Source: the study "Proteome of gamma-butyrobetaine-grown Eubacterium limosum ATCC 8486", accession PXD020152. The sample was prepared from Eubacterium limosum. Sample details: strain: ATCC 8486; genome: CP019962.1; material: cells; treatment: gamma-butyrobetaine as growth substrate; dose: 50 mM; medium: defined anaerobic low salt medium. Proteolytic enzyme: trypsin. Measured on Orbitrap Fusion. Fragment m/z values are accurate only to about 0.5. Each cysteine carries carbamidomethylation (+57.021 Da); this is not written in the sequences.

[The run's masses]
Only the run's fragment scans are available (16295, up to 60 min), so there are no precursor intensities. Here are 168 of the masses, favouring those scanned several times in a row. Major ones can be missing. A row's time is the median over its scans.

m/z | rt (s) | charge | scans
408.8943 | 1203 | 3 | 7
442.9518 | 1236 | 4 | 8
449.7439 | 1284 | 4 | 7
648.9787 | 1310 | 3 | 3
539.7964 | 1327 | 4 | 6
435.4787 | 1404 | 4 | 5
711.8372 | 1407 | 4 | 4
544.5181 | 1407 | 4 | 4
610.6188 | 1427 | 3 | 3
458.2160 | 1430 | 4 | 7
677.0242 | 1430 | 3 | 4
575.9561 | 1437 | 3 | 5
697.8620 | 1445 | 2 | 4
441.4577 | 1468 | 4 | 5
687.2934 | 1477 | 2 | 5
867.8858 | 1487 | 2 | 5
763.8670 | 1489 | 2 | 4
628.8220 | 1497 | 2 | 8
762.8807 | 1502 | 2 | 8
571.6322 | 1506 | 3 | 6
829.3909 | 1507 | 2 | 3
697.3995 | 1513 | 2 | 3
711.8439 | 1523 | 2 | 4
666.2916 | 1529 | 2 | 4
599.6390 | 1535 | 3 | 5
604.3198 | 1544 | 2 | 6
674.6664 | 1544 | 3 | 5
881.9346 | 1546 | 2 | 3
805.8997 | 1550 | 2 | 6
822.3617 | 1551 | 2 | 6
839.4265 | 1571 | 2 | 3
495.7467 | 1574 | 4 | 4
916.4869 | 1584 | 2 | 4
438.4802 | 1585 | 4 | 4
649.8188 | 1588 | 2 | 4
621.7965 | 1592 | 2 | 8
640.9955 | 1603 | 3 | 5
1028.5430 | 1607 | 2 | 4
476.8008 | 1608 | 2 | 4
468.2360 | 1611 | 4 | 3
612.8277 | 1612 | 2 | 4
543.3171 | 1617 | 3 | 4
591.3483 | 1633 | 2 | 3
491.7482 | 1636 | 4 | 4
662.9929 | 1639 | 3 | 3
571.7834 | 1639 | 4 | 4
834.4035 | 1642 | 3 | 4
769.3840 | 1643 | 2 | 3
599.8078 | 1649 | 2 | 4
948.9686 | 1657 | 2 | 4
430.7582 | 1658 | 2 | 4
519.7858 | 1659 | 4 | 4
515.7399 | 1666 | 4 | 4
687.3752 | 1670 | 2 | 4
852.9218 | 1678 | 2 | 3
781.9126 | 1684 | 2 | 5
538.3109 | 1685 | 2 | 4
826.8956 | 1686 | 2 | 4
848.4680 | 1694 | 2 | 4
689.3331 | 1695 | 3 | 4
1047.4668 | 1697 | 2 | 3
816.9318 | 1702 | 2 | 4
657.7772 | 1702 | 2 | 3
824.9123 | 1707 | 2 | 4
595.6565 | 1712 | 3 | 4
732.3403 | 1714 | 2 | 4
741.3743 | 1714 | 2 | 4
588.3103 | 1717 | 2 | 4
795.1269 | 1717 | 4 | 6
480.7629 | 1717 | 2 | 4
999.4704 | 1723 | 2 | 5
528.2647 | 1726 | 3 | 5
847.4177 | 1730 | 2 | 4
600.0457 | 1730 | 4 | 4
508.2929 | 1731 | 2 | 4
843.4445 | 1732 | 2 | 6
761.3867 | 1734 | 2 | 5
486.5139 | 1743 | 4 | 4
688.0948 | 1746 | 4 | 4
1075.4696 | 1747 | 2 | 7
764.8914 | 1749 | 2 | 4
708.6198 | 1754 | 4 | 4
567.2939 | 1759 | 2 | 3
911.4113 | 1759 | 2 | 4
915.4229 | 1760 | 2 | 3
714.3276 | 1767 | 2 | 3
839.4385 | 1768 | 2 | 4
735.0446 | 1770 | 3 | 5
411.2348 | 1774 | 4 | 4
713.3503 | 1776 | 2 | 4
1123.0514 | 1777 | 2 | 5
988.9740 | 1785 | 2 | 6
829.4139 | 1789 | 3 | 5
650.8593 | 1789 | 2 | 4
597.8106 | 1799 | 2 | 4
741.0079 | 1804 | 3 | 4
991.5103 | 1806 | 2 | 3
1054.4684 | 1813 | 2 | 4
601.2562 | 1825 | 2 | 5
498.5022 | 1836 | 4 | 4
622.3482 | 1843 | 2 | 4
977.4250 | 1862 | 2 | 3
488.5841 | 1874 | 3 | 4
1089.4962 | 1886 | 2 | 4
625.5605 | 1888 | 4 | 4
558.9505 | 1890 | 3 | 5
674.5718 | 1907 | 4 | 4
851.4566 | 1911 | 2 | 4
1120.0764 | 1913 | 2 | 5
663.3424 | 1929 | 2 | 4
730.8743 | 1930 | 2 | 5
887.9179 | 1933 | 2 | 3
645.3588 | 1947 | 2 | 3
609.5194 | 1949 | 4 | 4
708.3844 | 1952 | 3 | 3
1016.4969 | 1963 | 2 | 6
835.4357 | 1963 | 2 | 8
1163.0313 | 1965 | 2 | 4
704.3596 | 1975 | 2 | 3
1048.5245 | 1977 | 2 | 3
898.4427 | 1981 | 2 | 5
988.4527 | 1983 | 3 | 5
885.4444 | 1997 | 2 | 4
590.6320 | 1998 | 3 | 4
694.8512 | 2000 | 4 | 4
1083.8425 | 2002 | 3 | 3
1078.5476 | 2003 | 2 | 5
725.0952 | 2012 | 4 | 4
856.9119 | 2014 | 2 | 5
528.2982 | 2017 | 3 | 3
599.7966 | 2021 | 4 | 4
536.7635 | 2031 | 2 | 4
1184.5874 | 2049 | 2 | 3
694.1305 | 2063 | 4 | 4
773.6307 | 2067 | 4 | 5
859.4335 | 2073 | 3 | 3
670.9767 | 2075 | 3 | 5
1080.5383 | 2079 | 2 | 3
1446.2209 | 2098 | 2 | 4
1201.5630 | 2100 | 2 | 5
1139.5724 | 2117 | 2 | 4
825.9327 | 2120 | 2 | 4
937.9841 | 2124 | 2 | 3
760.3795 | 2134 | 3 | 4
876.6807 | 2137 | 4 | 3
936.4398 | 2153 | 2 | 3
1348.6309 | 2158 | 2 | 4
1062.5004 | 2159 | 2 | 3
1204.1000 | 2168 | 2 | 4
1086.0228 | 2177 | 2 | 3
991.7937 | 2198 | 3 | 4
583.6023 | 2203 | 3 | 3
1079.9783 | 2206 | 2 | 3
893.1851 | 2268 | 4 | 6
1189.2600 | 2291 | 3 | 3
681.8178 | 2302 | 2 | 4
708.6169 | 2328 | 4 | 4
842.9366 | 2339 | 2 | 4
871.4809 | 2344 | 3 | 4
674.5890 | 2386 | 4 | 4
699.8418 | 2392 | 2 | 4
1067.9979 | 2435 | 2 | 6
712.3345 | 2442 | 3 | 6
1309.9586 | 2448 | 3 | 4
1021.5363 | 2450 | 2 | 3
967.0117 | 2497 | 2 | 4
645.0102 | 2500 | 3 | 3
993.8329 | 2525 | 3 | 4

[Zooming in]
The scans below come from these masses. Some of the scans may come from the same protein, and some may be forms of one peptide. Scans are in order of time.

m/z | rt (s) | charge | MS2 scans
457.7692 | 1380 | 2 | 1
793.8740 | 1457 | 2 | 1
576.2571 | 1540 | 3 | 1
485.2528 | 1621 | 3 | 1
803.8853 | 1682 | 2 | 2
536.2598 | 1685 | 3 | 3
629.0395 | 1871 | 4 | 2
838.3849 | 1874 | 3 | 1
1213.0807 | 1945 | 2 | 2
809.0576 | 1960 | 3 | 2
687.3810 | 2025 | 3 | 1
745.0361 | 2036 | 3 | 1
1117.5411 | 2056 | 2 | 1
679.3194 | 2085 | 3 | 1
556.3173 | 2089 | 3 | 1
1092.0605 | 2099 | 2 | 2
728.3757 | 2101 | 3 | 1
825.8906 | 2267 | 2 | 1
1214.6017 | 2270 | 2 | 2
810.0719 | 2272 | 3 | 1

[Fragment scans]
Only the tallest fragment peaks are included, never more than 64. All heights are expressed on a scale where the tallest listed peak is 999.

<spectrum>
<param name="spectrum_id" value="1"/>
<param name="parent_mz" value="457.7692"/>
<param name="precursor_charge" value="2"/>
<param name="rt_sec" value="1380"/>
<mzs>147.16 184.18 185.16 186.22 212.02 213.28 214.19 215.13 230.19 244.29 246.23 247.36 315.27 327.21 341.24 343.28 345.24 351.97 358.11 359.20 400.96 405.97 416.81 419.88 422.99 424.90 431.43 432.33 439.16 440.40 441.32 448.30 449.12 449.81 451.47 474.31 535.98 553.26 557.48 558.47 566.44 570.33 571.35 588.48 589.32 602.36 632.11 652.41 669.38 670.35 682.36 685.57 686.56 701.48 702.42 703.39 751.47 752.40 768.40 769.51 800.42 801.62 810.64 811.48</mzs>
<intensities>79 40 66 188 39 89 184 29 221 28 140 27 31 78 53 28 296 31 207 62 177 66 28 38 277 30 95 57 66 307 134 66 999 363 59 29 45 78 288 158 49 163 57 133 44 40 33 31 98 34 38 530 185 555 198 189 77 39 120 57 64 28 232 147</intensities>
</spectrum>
Likeliest peptide: NDQVIVVK
Match probability: 99%
Other possibilities: none
From: Amino acid ABC transporter substrate-binding protein (B2M23_01920, A0AAC9QRM3)
Matched peaks:
- 449.12: prec-H2O(2+)
- 685.57: y6
- 345.24: y3
- 557.48: y5
- 230.19: b2
- 358.11: b3
- 686.56: y6+i
- 400.96: y7(2+)
- 570.33: b5
- 246.23: y2
- 768.40: b7
- 669.38: b6
- 147.16: y1
- 553.26: b5-NH3
- 751.47: b7-NH3
- 439.16: b4-H2O
- 359.20: b3+i
- 571.35: b5+i
- 769.51: b7+i
- 341.24: b3-NH3
- 212.02: b2-H2O
- 752.40: b7-NH3+i
- 670.35: b6+i
- 652.41: b6-NH3
- 343.28: y6(2+)

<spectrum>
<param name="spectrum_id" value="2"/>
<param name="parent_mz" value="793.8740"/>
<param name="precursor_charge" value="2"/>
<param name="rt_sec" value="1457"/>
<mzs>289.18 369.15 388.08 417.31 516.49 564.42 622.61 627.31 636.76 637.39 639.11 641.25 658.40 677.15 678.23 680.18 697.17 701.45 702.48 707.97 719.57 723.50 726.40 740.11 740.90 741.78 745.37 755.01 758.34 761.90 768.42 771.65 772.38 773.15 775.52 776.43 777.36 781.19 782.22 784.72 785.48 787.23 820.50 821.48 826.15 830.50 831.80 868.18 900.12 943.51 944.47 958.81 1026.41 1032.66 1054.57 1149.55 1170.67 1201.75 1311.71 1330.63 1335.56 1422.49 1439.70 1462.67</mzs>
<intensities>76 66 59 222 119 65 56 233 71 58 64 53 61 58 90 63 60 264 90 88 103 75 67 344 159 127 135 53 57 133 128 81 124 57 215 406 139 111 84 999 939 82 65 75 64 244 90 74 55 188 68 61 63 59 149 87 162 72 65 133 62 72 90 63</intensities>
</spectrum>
Likeliest peptide: QQEEEIENAVQNR
Match probability: 99%
Other possibilities: none
From: Oleate hydratase (PTZ04_07410, A0ABT5UMU9)
Matched peaks:
- 784.72: prec-H2O(2+)
- 701.45: y6
- 830.50: y7
- 627.31: b5-NH3
- 417.31: y3
- 943.51: y8
- 1170.67: b10
- 1054.57: b9-NH3 or y9-H2O
- 1330.63: y11
- 516.49: y4
- 702.48: y6+i
- 289.18: y2
- 1201.75: y10
- 944.47: y8+i
- 369.15: b3-NH3

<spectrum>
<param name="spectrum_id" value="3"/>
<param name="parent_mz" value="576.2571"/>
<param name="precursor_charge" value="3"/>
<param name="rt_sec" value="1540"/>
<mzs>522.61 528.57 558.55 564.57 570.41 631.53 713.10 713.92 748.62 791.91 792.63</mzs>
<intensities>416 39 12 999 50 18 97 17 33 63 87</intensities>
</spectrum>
Likeliest peptide: GSSAYDAFEADDIHTK
Match probability: 90%
Other possibilities: none
From: Amino acid ABC transporter substrate-binding protein (B2M23_01920, A0AAC9QRM3)
Matched peaks:
- 713.10: y12(2+)
- 791.91: y14(2+)
- 570.41: prec-H2O(3+)
- 528.57: y14(3+)
- 748.62: y13(2+)

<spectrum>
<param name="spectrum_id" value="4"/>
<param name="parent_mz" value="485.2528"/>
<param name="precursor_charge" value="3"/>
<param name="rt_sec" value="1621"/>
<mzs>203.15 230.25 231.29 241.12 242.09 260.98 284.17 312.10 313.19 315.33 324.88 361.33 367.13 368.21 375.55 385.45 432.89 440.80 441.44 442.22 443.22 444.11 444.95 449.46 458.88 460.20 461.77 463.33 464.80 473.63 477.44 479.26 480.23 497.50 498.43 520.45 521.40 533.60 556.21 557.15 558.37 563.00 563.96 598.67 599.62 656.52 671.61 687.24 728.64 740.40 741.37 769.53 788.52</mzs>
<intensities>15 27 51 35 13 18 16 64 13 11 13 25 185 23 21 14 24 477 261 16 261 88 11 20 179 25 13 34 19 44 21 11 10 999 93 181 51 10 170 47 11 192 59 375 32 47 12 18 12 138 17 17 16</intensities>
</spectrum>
Likeliest peptide: EEAMLMTKPYLK
Match probability: 99%
Other possibilities: none
From: Amino acid ABC transporter substrate-binding protein (B2M23_01920, A0AAC9QRM3)
Matched peaks:
- 497.50: y8(2+)
- 440.80: y7(2+)
- 598.67: y10(2+)
- 443.22: b4-H2O
- 563.00: y9(2+)
- 520.45: y4
- 458.88: b8-H2O(2+)
- 556.21: b5-H2O
- 444.11: b4-H2O+i
- 312.10: b3-H2O
- 521.40: y4+i
- 557.15: b5-H2O+i
- 241.12: b2-H2O

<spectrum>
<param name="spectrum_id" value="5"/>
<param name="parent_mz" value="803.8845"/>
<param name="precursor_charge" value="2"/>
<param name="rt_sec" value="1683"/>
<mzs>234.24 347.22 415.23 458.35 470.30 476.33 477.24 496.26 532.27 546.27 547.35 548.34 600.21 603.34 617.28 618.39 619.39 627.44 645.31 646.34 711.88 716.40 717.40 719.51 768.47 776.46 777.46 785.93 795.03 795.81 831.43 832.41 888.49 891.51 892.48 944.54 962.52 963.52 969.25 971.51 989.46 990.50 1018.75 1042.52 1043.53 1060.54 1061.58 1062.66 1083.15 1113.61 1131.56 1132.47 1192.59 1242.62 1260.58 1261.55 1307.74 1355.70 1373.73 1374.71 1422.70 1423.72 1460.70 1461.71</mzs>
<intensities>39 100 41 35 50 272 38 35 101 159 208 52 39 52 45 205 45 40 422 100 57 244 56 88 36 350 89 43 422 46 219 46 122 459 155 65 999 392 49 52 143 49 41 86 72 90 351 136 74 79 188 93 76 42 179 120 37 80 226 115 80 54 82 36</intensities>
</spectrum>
Likeliest peptide: AIDDMVADGTAAEISK
Match probability: 99%
Other possibilities: none
From: Amino acid ABC transporter substrate-binding protein (B2M23_01920, A0AAC9QRM3)
Matched peaks:
- 962.52: y10
- 891.51: y9
- 795.03: prec-H2O(2+)
- 645.31: b6
- 963.52: y10+i
- 1061.58: y11
- 776.46: y8
- 476.33: y4
- 716.40: b7
- 1373.73: b14
- 831.43: b8
- 547.35: y5
- 618.39: y6
- 1131.56: b12
- 1260.58: b13
- 546.27: b5
- 892.48: y9+i
- 989.46: b10
- 1062.66: y11+i
- 888.49: b9
- 1261.55: b13+i
- 1374.71: b14+i
- 347.22: y3
- 646.34: b6+i
- 1132.47: b12+i
- 1060.54: b11
- 777.46: y8+i
- 719.51: y7
- 1042.52: b11-H2O
- 1460.70: b15
- 1355.70: b14-H2O
- 1422.70: y14
- 1113.61: b12-H2O
- 1192.59: y12
- 944.54: y10-H2O
- 711.88: y14(2+)
- 717.40: b7+i
- 1423.72: y14+i
- 971.51: b10-H2O
- 548.34: y5+i
- 990.50: b10+i
- 832.41: b8+i
- 617.28: a6
- 619.39: y6+i
- 1242.62: b13-H2O
- 415.23: b4
- 627.44: b6-H2O
- 234.24: y2
- 477.24: y4+i
- 1307.74: y13
- 768.47: y15(2+)
- 1461.71: b15+i
- 458.35: y4-H2O

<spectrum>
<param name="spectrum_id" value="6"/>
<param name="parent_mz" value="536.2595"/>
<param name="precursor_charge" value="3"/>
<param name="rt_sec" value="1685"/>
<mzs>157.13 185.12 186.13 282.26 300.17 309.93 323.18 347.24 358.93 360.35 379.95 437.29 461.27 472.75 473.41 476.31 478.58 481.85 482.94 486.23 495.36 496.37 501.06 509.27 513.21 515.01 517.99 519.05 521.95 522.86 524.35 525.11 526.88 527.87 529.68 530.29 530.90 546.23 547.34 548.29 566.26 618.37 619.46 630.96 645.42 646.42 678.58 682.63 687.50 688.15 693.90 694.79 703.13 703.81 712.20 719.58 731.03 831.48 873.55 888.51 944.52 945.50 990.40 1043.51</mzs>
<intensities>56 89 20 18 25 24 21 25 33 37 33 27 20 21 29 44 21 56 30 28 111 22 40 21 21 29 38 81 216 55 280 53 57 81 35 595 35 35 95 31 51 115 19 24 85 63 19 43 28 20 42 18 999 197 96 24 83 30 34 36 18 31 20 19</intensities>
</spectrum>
The same neutral mass as scan 5, at another charge and at about the same time. The peaks in common include that scan's b5, b8, b9, y3, y4, y5, y6 and y14(2+).
Likeliest peptide: AIDDMVADGTAAEISK
Match probability: 99%
Other possibilities: none
From: Amino acid ABC transporter substrate-binding protein (B2M23_01920, A0AAC9QRM3)
Matched peaks:
- 703.13: y14-H2O(2+)
- 521.95: b11-H2O(2+)
- 618.37: y6
- 495.36: b10(2+)
- 712.20: y14(2+)
- 547.34: y5
- 185.12: b2
- 645.42: b6 or y13-H2O(2+)
- 731.03: b15(2+)
- 157.13: a2
- 481.85: y10(2+)
- 566.26: b12(2+)
- 476.31: y4
- 888.51: b9
- 546.23: b5
- 945.50: y10-NH3
- 548.29: y5+i
- 831.48: b8
- 687.50: b14(2+)
- 347.24: y3
- 300.17: b3
- 630.96: b13(2+)
- 619.46: y6+i

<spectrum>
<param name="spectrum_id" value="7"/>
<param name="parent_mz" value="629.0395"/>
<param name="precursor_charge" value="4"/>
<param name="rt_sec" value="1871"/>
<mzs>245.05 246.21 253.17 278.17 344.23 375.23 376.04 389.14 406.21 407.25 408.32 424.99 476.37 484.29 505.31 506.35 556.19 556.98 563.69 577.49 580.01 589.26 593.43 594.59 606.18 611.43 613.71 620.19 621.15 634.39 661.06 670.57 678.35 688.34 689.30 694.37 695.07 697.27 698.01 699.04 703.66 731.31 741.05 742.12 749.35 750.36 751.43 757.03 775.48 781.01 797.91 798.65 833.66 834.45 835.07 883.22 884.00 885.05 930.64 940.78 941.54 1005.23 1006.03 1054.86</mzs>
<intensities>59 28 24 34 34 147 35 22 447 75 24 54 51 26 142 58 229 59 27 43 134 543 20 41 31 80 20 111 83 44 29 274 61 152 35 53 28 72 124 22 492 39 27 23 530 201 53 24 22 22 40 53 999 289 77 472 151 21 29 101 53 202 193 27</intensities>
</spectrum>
Likeliest peptide: VDIDSHDTFEHALNAVDEVCAR
Match probability: 99%
Other possibilities: none
From: Homoserine dehydrogenase (B2M23_13935, A0AAC9W3X8)
Matched peaks:
- 833.66: b15(2+)
- 589.26: b16(3+)
- 749.35: y6
- 703.66: b19(3+)
- 883.22: b16(2+) or b8
- 406.21: y3
- 670.57: b18(3+)
- 556.19: b15(3+)
- 1005.23: b18(2+)
- 750.36: y6+i
- 375.23: y6(2+)
- 505.31: y4
- 940.78: b17(2+)
- 407.25: y3+i
- 506.35: y4+i
- 634.39: y5
- 797.91: b14(2+)
- 731.31: y6-H2O
- 741.05: b13(2+)
- 389.14: y3-NH3

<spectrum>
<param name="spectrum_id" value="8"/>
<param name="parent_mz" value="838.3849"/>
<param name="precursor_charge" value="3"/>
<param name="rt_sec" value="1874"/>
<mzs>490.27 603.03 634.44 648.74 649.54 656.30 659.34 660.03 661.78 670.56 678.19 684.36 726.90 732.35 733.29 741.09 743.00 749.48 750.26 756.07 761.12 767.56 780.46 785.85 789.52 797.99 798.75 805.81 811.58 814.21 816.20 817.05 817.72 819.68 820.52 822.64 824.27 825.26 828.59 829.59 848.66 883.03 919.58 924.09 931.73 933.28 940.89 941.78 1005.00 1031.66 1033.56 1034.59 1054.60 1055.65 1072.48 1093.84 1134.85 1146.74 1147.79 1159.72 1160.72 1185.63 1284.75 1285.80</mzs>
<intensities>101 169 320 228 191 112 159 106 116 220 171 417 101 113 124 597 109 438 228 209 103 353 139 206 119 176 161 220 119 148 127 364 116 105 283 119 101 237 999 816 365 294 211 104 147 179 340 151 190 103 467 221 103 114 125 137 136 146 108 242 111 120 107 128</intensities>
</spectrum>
Same neutral mass as scan 7, in a different charge state and at about the same time. The peaks in common include that scan's b13(2+), b14(2+), b17(2+), b18(2+), y5 and y6.
Likeliest peptide: VDIDSHDTFEHALNAVDEVCAR
Match probability: 99%
Other possibilities: none
From: Homoserine dehydrogenase (B2M23_13935, A0AAC9W3X8)
Matched peaks:
- 741.09: b13(2+)
- 1033.56: y9
- 749.48: y6
- 684.36: b12(2+)
- 848.66: y7
- 940.89: b17(2+)
- 634.44: y5
- 883.03: b16(2+)
- 1159.72: b10
- 1034.59: y9+i
- 919.58: y8
- 1005.00: b18(2+)
- 797.99: b14(2+)
- 678.19: y12(2+)
- 931.73: b17-H2O(2+)
- 1146.74: y10
- 1093.84: y19(2+)
- 1134.85: b20(2+)
- 816.20: y14(2+)
- 1160.72: b10+i
- 1147.79: y10+i
- 924.09: y16(2+)
- 1054.60: b19(2+)

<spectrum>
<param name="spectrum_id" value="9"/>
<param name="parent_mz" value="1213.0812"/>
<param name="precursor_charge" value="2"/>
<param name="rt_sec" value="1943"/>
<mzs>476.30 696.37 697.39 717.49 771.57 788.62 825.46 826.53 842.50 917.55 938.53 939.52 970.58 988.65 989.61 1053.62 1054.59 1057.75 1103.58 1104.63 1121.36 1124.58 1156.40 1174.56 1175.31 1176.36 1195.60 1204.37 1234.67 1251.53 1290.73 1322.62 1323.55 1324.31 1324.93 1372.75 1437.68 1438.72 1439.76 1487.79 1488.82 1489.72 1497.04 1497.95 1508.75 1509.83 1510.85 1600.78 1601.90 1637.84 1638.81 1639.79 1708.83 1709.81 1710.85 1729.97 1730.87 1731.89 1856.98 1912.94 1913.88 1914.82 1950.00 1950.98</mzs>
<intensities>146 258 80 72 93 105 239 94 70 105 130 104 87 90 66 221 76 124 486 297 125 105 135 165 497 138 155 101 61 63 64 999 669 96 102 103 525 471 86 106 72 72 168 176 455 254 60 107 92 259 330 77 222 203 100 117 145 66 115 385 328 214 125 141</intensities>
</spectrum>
Likeliest peptide: LAQSIGFAEADPTADIEGYDVSR
Match probability: 99%
Other possibilities: none
From: Homoserine dehydrogenase (B2M23_13935, A0AAC9W3X8)
Matched peaks:
- 1322.62: y12
- 1323.55: y12+i
- 1437.68: y13
- 1103.58: b11
- 1438.72: y13+i
- 1508.75: y14
- 1912.94: y18
- 1913.88: y18+i
- 1104.63: b11+i
- 1637.84: y15
- 696.37: y6
- 1509.83: y14+i
- 825.46: y7
- 1708.83: y16
- 1053.62: y9
- 1709.81: y16+i
- 476.30: y4
- 1730.87: b17+i
- 1950.98: b19+i
- 938.53: y8
- 1950.00: b19
- 1121.36: y21(2+)
- 1729.97: b17
- 1600.78: b16
- 1487.79: b15
- 917.55: b9
- 1124.58: y10
- 788.62: b8
- 1372.75: b14
- 1204.37: prec-H2O(2+)
- 826.53: y7+i
- 771.57: b8-NH3
- 1601.90: b16+i
- 988.65: b10
- 970.58: b10-H2O
- 697.39: y6+i
- 1054.59: y9+i
- 717.49: b7
- 1488.82: b15+i
- 989.61: b10+i

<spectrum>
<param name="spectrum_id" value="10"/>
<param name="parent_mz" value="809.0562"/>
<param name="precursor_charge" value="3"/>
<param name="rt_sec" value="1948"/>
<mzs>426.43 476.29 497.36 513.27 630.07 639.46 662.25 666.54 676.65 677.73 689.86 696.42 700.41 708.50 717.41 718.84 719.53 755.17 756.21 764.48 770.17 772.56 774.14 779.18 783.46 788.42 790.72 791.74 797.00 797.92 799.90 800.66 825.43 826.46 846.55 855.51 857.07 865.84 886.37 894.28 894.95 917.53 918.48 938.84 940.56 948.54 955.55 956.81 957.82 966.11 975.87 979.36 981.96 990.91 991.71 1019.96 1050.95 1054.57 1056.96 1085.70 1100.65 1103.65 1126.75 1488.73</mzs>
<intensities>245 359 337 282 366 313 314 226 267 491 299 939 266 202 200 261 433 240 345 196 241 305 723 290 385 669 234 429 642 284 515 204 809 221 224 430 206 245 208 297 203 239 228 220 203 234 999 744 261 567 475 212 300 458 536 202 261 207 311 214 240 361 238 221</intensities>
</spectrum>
The same neutral mass as scan 9, in a different charge state and at about the same time. Shared peaks include that scan's b7, b8, b9, b11, y4, y6 and y7.
Likeliest peptide: LAQSIGFAEADPTADIEGYDVSR
Match probability: 99%
Other possibilities: none
From: Homoserine dehydrogenase (B2M23_13935, A0AAC9W3X8)
Matched peaks:
- 696.42: y6
- 825.43: y7
- 956.81: y18(2+)
- 788.42: b8
- 975.87: b19(2+)
- 719.53: y13(2+)
- 1103.65: b11
- 476.29: y4
- 662.25: y12(2+)
- 639.46: y5
- 1056.96: y20(2+)
- 894.28: b18(2+)
- 513.27: b5
- 700.41: b7-NH3
- 865.84: b17(2+)
- 755.17: y14(2+)
- 917.53: b9
- 826.46: y7+i
- 717.41: b7

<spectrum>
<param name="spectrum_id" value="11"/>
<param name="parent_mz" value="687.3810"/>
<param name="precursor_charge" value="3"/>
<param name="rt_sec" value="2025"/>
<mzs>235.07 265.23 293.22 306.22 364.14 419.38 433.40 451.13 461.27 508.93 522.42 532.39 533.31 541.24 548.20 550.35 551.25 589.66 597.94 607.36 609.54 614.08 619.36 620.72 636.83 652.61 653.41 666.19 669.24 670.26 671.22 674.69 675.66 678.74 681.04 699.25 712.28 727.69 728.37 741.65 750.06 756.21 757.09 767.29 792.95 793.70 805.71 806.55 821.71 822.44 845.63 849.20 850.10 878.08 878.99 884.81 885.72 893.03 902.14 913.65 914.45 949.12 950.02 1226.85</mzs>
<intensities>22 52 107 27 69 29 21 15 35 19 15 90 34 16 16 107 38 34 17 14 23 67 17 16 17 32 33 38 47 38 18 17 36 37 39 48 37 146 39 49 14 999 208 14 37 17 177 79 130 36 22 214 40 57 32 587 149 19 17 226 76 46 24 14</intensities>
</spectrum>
Likeliest peptide: YEASVGGGIPIIGSLKEELK
Match probability: 99%
Other possibilities: none
From: Homoserine dehydrogenase (B2M23_13935, A0AAC9W3X8)
Matched peaks:
- 756.21: y15(2+)
- 884.81: y18(2+)
- 913.65: b10-H2O
- 849.20: y17(2+)
- 805.71: y16(2+)
- 727.69: y14(2+)
- 550.35: b5
- 293.22: b2
- 532.39: b5-H2O
- 364.14: b3
- 614.08: y11(2+)
- 265.23: a2
- 741.65: y6-H2O
- 551.25: b5+i
- 533.31: b5-H2O+i
- 1226.85: y11

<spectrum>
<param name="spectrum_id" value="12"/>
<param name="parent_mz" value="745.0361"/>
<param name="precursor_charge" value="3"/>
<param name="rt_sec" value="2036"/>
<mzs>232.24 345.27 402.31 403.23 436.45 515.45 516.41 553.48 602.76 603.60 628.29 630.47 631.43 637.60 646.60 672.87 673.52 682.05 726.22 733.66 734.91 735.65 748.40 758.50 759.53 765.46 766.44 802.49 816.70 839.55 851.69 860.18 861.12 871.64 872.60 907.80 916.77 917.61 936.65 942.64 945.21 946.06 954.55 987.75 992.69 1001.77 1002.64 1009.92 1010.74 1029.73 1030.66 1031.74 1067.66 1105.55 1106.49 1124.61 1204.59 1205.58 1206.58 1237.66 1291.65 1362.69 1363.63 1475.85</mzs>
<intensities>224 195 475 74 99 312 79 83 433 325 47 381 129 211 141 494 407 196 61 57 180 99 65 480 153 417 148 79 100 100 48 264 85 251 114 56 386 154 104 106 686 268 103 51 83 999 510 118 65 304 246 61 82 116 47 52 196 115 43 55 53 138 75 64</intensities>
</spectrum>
Likeliest peptide: VAGMNEYPENVSALQDLGIGR
Match probability: 99%
Other possibilities: none
From: Amino acid ABC transporter substrate-binding protein (B2M23_01920, A0AAC9QRM3)
Matched peaks:
- 1001.77: b19(2+)
- 945.21: b18(2+)
- 672.87: b13-H2O(2+)
- 758.50: y7
- 402.31: y4
- 602.76: b11(2+)
- 765.46: b7
- 916.77: b17(2+)
- 630.47: y6
- 515.45: y5
- 1029.73: y10
- 860.18: b16(2+)
- 871.64: y8
- 1030.66: y10+i
- 232.24: y2
- 637.60: b12-H2O(2+)
- 1204.59: b11
- 682.05: b13(2+)
- 345.27: y3
- 734.91: y14(2+)
- 759.53: y7+i
- 766.44: b7+i
- 646.60: b12(2+)
- 1362.69: b13
- 631.43: y6+i
- 1105.55: b10
- 1205.58: b11+i
- 872.60: y8+i
- 942.64: y9
- 816.70: y15(2+)
- 436.45: y8(2+)
- 553.48: b10(2+)
- 992.69: b19-H2O(2+)
- 1067.66: y20(2+)
- 516.41: y5+i
- 802.49: b15(2+)
- 1363.63: b13+i
- 403.23: y4+i
- 748.40: b7-NH3
- 1475.85: b14
- 726.22: y14-H2O(2+)
- 1291.65: b12
- 1106.49: b10+i

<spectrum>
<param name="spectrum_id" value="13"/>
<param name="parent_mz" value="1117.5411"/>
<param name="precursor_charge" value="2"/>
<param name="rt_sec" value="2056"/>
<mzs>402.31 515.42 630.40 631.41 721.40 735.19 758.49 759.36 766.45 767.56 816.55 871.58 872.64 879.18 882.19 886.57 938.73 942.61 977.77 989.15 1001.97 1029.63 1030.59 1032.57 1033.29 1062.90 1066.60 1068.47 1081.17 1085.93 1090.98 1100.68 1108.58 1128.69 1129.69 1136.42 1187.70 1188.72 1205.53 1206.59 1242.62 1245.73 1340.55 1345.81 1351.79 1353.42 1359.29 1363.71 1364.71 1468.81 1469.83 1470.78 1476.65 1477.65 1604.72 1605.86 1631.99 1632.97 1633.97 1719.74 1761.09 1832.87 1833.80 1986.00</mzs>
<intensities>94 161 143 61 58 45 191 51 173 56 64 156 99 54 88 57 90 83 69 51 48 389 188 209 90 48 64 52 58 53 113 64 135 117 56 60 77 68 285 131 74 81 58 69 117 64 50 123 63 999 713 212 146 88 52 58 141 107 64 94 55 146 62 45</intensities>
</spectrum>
Against scan 12, this peptide measures about 0.98 Da heavier. Shared peaks include scan 12's y5, y6, y7, y8, y9, y10, y14(2+) and y15(2+).
Likeliest peptide: VAGMN[Deamidated]EYPENVSALQDLGIGR
Match probability: 95%
Other possibilities: none
From: Amino acid ABC transporter substrate-binding protein (B2M23_01920, A0AAC9QRM3)
Matched peaks:
- 1468.81: y14
- 1469.83: y14+i
- 1029.63: y10
- 1205.53: b11
- 1032.57: y19(2+)
- 758.49: y7
- 1030.59: y10+i
- 766.45: b7
- 515.42: y5
- 871.58: y8
- 1832.87: b17
- 1476.65: b14
- 630.40: y6
- 1631.99: y15
- 1108.58: prec-H2O(2+)
- 1206.59: b11+i
- 1363.71: b13
- 1128.69: y11
- 1632.97: y15+i
- 872.64: y8+i
- 402.31: y4
- 1719.74: b16
- 938.73: y17(2+)
- 1477.65: b14+i
- 942.61: y9
- 1187.70: b11-H2O
- 1242.62: y12
- 1188.72: b11-H2O+i
- 816.55: y15(2+)
- 1364.71: b13+i
- 1833.80: b17+i
- 631.41: y6+i
- 1605.86: b15+i
- 1129.69: y11+i
- 767.56: b7+i
- 1761.09: y16
- 1604.72: b15
- 759.36: y7+i
- 1986.00: b19-NH3
- 735.19: y14(2+)

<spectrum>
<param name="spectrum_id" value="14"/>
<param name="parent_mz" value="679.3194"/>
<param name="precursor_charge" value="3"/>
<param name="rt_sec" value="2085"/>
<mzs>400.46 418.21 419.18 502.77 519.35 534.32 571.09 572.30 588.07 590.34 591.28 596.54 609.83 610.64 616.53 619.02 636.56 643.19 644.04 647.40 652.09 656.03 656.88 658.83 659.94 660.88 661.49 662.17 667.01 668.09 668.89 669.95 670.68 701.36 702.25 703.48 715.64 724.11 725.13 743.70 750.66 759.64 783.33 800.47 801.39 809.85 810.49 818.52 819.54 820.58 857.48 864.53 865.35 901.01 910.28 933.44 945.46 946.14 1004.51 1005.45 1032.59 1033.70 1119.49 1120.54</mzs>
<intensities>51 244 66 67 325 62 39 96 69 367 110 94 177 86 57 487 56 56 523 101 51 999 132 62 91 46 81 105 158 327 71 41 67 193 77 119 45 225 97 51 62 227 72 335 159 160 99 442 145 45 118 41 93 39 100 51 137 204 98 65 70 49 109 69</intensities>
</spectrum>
Likeliest peptide: DDQNN[Deamidated]IVGFDVDLATEAAK
Match probability: 45%
Other possibilities: DDQN[Deamidated]NIVGFDVDLATEAAK 40%; DDQ[Deamidated]NNIVGFDVDLATEAAK 15%
The doubt is over which residue is modified.
From: Amino acid ABC transporter substrate-binding protein (B2M23_01920, A0AAC9QRM3)
Matched peaks (first sequence):
- 619.02: y12(2+)
- 818.52: y8
- 590.34: y6
- 800.47: b7
- 519.35: y5
- 418.21: y4
- 759.64: b14(2+)
- 724.11: b13(2+)
- 701.36: b6
- 609.83: b11(2+) or y12-H2O(2+)
- 809.85: b15(2+)
- 801.39: b7+i
- 819.54: y8+i
- 945.46: b18(2+)
- 703.48: y7
- 857.48: b8
- 591.28: y6+i
- 1119.49: b10
- 910.28: b17(2+)
- 1004.51: b9
- 572.30: y6-H2O
- 702.25: b6+i
- 1032.59: y10
- 1120.54: b10+i
- 502.77: b9(2+)
- 419.18: y4+i
- 1005.45: b9+i
- 1033.70: y10+i
- 901.01: b17-H2O(2+)

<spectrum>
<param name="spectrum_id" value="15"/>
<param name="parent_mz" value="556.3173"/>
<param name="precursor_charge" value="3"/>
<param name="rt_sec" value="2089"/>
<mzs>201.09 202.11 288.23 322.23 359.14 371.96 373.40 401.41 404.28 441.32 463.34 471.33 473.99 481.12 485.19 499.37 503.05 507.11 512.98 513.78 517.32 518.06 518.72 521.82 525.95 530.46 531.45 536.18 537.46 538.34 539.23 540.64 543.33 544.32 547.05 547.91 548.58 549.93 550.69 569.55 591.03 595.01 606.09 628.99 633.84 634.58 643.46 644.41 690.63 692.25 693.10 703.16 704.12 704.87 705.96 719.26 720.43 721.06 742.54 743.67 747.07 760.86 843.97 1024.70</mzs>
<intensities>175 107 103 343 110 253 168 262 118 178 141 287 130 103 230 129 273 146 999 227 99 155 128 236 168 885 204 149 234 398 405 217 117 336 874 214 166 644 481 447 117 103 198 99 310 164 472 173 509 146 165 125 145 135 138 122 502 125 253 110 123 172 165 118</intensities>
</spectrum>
Likeliest peptide: DLNKLDPEVLEILR
Match probability: 99%
Other possibilities: none
From: 16S rRNA (cytosine(967)-C(5))-methyltransferase (rsmB, A0A6N3AK20)
Matched peaks:
- 512.98: b9(2+)
- 530.46: y4
- 690.63: b12(2+)
- 643.46: y5
- 569.55: b10(2+)
- 322.23: y5(2+)
- 633.84: b11(2+)
- 471.33: b4
- 401.41: y3
- 371.96: y6(2+)
- 742.54: y6
- 485.19: y8(2+)
- 531.45: y4+i
- 644.41: y5+i
- 463.34: b8(2+)
- 747.07: b13(2+)
- 1024.70: b9
- 743.67: y6+i
- 288.23: y2

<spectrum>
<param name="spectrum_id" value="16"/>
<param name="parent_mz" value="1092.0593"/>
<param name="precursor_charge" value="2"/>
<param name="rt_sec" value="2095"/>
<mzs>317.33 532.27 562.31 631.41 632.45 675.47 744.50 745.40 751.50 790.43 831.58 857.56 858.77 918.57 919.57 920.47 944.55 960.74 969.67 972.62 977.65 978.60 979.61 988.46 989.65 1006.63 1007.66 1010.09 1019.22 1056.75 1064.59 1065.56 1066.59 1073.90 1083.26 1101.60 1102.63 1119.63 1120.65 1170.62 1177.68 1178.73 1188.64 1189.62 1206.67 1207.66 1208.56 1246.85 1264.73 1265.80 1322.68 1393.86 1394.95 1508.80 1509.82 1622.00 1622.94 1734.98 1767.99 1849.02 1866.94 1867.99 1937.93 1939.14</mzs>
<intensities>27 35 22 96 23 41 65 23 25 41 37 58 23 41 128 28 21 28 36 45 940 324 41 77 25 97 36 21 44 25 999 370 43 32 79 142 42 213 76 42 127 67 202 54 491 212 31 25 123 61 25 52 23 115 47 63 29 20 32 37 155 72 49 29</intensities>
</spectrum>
Likeliest peptide: ADYVILDESLSPETYAVAVK
Match probability: 99%
Other possibilities: none
From: Amino acid ABC transporter substrate-binding protein (B2M23_01920, A0AAC9QRM3)
Matched peaks:
- 1064.59: y10
- 977.65: y9
- 1206.67: b11
- 1065.56: y10+i
- 978.60: y9+i
- 1119.63: b10
- 1207.66: b11+i
- 1188.64: b11-H2O
- 1866.94: b17
- 1101.60: b10-H2O
- 919.57: b8
- 1177.68: y11
- 1264.73: y12
- 1508.80: y14
- 1006.63: b9
- 1083.26: prec-H2O(2+)
- 988.46: b9-H2O
- 1120.65: b10+i
- 1867.99: b17+i
- 1622.00: y15
- 1265.80: y12+i
- 1189.62: b11-H2O+i
- 1393.86: y13
- 1937.93: b18
- 1509.82: y14+i
- 675.47: b6
- 790.43: b7
- 1849.02: b17-H2O
- 1007.66: b9+i
- 1767.99: b16
- 1622.94: y15+i
- 920.47: b8+i
- 317.33: y3
- 1246.85: y12-H2O
- 1056.75: y19(2+)
- 751.50: y7
- 989.65: b9-H2O+i
- 1394.95: y13+i
- 562.31: b5
- 1734.98: y16

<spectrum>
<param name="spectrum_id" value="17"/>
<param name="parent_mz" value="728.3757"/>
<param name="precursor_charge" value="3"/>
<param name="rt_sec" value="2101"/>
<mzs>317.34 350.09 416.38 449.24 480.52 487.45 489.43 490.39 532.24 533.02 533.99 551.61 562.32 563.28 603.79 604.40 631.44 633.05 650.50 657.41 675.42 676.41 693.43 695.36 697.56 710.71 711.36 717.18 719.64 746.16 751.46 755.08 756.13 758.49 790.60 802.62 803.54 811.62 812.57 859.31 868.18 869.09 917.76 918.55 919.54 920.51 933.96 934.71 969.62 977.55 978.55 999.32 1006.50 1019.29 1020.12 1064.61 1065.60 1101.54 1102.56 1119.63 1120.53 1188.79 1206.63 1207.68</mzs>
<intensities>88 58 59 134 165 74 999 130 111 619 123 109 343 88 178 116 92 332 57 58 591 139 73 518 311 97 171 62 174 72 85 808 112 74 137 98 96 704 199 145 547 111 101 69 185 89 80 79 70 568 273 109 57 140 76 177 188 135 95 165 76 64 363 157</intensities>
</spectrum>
Same neutral mass as scan 16, in a different charge state and at about the same time. The peaks in common include that scan's b8, b9, b10, b11, y3, y7, y9 and y10.
Likeliest peptide: ADYVILDESLSPETYAVAVK
Match probability: 99%
Other possibilities: none
From: Amino acid ABC transporter substrate-binding protein (B2M23_01920, A0AAC9QRM3)
Matched peaks:
- 489.43: y9(2+)
- 755.08: y14(2+)
- 811.62: y15(2+)
- 533.02: y10(2+)
- 675.42: b6
- 977.55: y9
- 868.18: y16(2+)
- 1206.63: b11
- 562.32: b5
- 633.05: y12(2+)
- 697.56: y13(2+)
- 919.54: b8
- 603.79: b11(2+)
- 1064.61: y10
- 1119.63: b10
- 1207.68: b11+i
- 1019.29: b19(2+)
- 676.41: b6+i
- 1101.54: b10-H2O
- 449.24: b4
- 999.32: y18(2+)
- 917.76: y17(2+)
- 802.62: y15-H2O(2+)
- 1102.56: b10-H2O+i
- 920.51: b8+i
- 317.34: y3
- 563.28: b5+i
- 751.46: y7
- 933.96: b17(2+)
- 1120.53: b10+i
- 758.49: b14-H2O(2+)
- 487.45: y5
- 969.62: b18(2+)
- 717.18: b13(2+)
- 416.38: y4
- 350.09: b3
- 657.41: b6-H2O
- 1006.50: b9
- 650.50: y6

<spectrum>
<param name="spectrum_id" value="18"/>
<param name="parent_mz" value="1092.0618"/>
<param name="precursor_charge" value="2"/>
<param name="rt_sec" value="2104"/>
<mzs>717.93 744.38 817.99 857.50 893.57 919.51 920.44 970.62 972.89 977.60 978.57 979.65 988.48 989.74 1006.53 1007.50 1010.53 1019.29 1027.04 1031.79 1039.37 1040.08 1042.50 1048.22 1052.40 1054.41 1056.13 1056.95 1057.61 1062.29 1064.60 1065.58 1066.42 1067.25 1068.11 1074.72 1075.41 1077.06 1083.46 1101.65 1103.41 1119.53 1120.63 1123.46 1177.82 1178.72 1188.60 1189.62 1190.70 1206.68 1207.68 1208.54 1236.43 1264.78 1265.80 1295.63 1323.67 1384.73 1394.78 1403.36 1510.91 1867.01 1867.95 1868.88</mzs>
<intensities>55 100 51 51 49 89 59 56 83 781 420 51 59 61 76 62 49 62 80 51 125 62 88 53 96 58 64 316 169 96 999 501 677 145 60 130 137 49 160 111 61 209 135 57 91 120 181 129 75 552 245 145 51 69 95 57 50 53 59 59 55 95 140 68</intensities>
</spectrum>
Same neutral mass as scan 17, at another charge and at about the same time. Recurring here: that scan's b8, b9, b10, b11, y9 and y10.
Likeliest peptide: ADYVILDESLSPETYAVAVK
Match probability: 90%
Other possibilities: none
From: Amino acid ABC transporter substrate-binding protein (B2M23_01920, A0AAC9QRM3)
Matched peaks:
- 1064.60: y10
- 977.60: y9
- 1206.68: b11
- 1065.58: y10+i
- 978.57: y9+i
- 1056.95: y19(2+)
- 1207.68: b11+i
- 1119.53: b10
- 1188.60: b11-H2O
- 1120.63: b10+i
- 1189.62: b11-H2O+i
- 1178.72: a11
- 1101.65: b10-H2O
- 1867.01: b17
- 1177.82: y11
- 919.51: b8
- 1006.53: b9
- 1264.78: y12
- 1007.50: b9+i
- 920.44: b8+i
- 988.48: b9-H2O

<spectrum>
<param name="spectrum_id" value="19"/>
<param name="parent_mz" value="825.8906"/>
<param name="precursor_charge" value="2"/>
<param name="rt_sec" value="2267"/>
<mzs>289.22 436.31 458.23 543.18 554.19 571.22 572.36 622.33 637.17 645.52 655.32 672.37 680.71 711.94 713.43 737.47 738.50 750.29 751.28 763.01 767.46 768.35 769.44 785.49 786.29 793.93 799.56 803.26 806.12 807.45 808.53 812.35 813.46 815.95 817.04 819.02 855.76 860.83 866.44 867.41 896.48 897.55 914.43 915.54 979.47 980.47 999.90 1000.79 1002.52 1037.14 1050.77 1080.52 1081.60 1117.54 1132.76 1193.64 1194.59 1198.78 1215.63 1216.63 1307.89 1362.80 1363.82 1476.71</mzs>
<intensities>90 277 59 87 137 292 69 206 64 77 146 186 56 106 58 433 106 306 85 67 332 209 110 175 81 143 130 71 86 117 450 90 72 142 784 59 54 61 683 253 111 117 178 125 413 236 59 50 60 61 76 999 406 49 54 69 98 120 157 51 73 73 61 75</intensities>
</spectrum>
Likeliest peptide: DLDNLTIEDWFNR
Match probability: 99%
Other possibilities: none
From: Oleate hydratase (PTZ04_07410, A0ABT5UMU9)
Matched peaks:
- 1080.52: y8
- 817.04: prec-H2O(2+)
- 866.44: y6
- 737.47: y5
- 979.47: y7
- 1081.60: y8+i
- 767.46: b7-H2O
- 571.22: b5
- 436.31: y3
- 867.41: y6+i
- 980.47: y7+i
- 768.35: b7-H2O+i
- 622.33: y4
- 672.37: b6
- 914.43: b8
- 785.49: b7
- 1215.63: b10
- 655.32: b6-NH3
- 554.19: b5-NH3
- 915.54: b8+i
- 897.55: b8-NH3
- 896.48: b8-H2O
- 738.50: y5+i
- 711.94: y11(2+)
- 289.22: y2
- 786.29: b7+i
- 645.52: y10-H2O(2+)
- 1476.71: b12
- 1362.80: b11
- 1193.64: y9
- 572.36: b5+i
- 1363.82: b11+i
- 458.23: b4
- 1216.63: b10+i

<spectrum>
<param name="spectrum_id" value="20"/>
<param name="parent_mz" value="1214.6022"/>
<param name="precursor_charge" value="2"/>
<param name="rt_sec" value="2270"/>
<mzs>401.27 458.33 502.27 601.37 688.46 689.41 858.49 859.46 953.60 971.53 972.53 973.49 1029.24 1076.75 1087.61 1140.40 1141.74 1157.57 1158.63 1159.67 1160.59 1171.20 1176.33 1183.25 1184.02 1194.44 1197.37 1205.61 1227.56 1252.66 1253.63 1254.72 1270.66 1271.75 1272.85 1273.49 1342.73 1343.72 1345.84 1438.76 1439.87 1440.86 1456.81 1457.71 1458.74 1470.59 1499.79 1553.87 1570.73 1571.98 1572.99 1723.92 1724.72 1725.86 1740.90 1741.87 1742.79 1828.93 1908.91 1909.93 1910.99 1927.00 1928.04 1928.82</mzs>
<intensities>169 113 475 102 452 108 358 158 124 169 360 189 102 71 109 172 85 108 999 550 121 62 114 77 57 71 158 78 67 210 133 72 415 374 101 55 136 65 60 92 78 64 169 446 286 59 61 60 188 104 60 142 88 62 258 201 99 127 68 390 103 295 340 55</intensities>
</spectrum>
Likeliest peptide: ELELDSGNIDAIWNGLSVTPER
Match probability: 99%
Other possibilities: none
From: Amino acid ABC transporter substrate-binding protein (B2M23_01920, A0AAC9QRM3)
Matched peaks:
- 1158.63: y10
- 1159.67: y10+i
- 502.27: y4
- 688.46: y6
- 1457.71: y13
- 1270.66: b12
- 1909.93: b18-NH3
- 1271.75: y11
- 972.53: y9
- 858.49: y8
- 1928.04: b18+i
- 1927.00: b18
- 1458.74: y13+i
- 1740.90: b16
- 1252.66: b12-H2O
- 973.49: y9+i
- 1570.73: b14 or y14
- 401.27: y3
- 971.53: b9
- 1456.81: b13
- 859.46: y8+i
- 1723.92: y16-H2O or b16-NH3
- 1342.73: y12
- 1828.93: y17
- 953.60: b9-H2O
- 689.41: y6+i
- 1157.57: b11
- 1910.99: b18-NH3+i
- 601.37: y5
- 1029.24: y19(2+)
- 1272.85: y11+i
- 1438.76: b13-H2O
- 1205.61: prec-H2O(2+)
- 1439.87: b13-H2O+i
- 1908.91: b18-H2O
- 1343.72: y12+i

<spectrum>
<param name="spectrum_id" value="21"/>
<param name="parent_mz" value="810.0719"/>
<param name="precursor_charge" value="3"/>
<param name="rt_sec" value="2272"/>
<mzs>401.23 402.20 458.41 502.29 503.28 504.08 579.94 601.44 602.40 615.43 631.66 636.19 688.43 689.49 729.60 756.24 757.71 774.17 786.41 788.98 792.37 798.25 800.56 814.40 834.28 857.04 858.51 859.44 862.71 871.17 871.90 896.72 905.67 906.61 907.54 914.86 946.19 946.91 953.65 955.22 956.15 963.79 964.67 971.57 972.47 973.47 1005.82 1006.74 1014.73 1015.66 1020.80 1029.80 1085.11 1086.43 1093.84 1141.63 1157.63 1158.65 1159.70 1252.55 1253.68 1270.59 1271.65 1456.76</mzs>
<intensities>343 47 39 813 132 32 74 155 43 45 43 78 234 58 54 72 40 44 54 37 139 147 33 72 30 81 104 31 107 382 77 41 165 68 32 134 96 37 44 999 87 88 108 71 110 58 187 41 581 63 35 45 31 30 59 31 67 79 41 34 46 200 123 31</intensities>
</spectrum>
Same neutral mass as scan 20, in a different charge state and at about the same time. The peaks in common include scan 20's b12, b13, y3, y4, y5, y6, y8 and y10.
Likeliest peptide: ELELDSGNIDAIWNGLSVTPER
Match probability: 99%
Other possibilities: none
From: Amino acid ABC transporter substrate-binding protein (B2M23_01920, A0AAC9QRM3)
Matched peaks:
- 955.22: b18-H2O(2+)
- 502.29: y4
- 1014.73: b19(2+)
- 871.17: b16(2+)
- 401.23: y3
- 688.43: y6
- 1270.59: b12
- 1005.82: b19-H2O(2+)
- 905.67: b17-H2O(2+)
- 601.44: y5
- 914.86: y17(2+) or b17(2+)
- 503.28: y4+i
- 972.47: y9 or y18(2+)
- 858.51: y8
- 963.79: y18-H2O(2+) or b18(2+)
- 1158.65: y10
- 814.40: b15(2+)
- 971.57: b9
- 1157.63: b11
- 689.49: y6+i
- 729.60: y13(2+)
- 402.20: y3+i
- 602.40: y5+i
- 1159.70: y10+i
- 859.44: y8+i
- 1456.76: b13
- 1086.43: b10

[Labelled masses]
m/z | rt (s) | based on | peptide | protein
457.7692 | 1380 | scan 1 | NDQVIVVK | Amino acid ABC transporter substrate-binding protein (A0AAC9QRM3)
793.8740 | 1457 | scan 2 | QQEEEIENAVQNR | Oleate hydratase (A0ABT5UMU9)
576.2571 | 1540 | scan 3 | GSSAYDAFEADDIHTK | Amino acid ABC transporter substrate-binding protein (A0AAC9QRM3)
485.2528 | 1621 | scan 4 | EEAMLMTKPYLK | Amino acid ABC transporter substrate-binding protein (A0AAC9QRM3)
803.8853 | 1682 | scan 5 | AIDDMVADGTAAEISK | Amino acid ABC transporter substrate-binding protein (A0AAC9QRM3)
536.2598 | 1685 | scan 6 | AIDDMVADGTAAEISK | Amino acid ABC transporter substrate-binding protein (A0AAC9QRM3)
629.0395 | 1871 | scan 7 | VDIDSHDTFEHALNAVDEVCAR | Homoserine dehydrogenase (A0AAC9W3X8)
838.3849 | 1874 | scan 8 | VDIDSHDTFEHALNAVDEVCAR | Homoserine dehydrogenase (A0AAC9W3X8)
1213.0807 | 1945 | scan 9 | LAQSIGFAEADPTADIEGYDVSR | Homoserine dehydrogenase (A0AAC9W3X8)
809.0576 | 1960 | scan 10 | LAQSIGFAEADPTADIEGYDVSR | Homoserine dehydrogenase (A0AAC9W3X8)
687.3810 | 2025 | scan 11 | YEASVGGGIPIIGSLKEELK | Homoserine dehydrogenase (A0AAC9W3X8)
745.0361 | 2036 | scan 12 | VAGMNEYPENVSALQDLGIGR | Amino acid ABC transporter substrate-binding protein (A0AAC9QRM3)
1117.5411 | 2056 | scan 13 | VAGMN[Deamidated]EYPENVSALQDLGIGR | Amino acid ABC transporter substrate-binding protein (A0AAC9QRM3)
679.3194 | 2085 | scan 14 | DDQNN[Deamidated]IVGFDVDLATEAAK (site uncertain) | Amino acid ABC transporter substrate-binding protein (A0AAC9QRM3)
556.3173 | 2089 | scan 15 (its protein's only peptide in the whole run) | DLNKLDPEVLEILR | rsmB (rests on one peptide)
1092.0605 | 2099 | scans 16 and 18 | ADYVILDESLSPETYAVAVK | Amino acid ABC transporter substrate-binding protein (A0AAC9QRM3)
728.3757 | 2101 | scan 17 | ADYVILDESLSPETYAVAVK | Amino acid ABC transporter substrate-binding protein (A0AAC9QRM3)
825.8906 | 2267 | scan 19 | DLDNLTIEDWFNR | Oleate hydratase (A0ABT5UMU9)
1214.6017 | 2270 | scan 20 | ELELDSGNIDAIWNGLSVTPER | Amino acid ABC transporter substrate-binding protein (A0AAC9QRM3)
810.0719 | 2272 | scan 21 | ELELDSGNIDAIWNGLSVTPER | Amino acid ABC transporter substrate-binding protein (A0AAC9QRM3)

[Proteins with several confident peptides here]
- Scans 1, 3, 4, 5, 6, 12, 13, 14, 16, 17, 18, 20 and 21: 8 peptides of Amino acid ABC transporter substrate-binding protein (B2M23_01920, A0AAC9QRM3). These scans cover residues 59-77, 94-135, 156-192, 212-231 and 244-259 of its 271 residues.
- Scans 2 and 19: 2 peptides of Oleate hydratase (PTZ04_07410, A0ABT5UMU9). These scans cover residues 36-48 and 190-202 of its 575 residues.
- Scans 7, 8, 9, 10 and 11: 3 peptides of Homoserine dehydrogenase (B2M23_13935, A0AAC9W3X8). These scans cover residues 125-144, 179-201 and 350-371 of its 414 residues.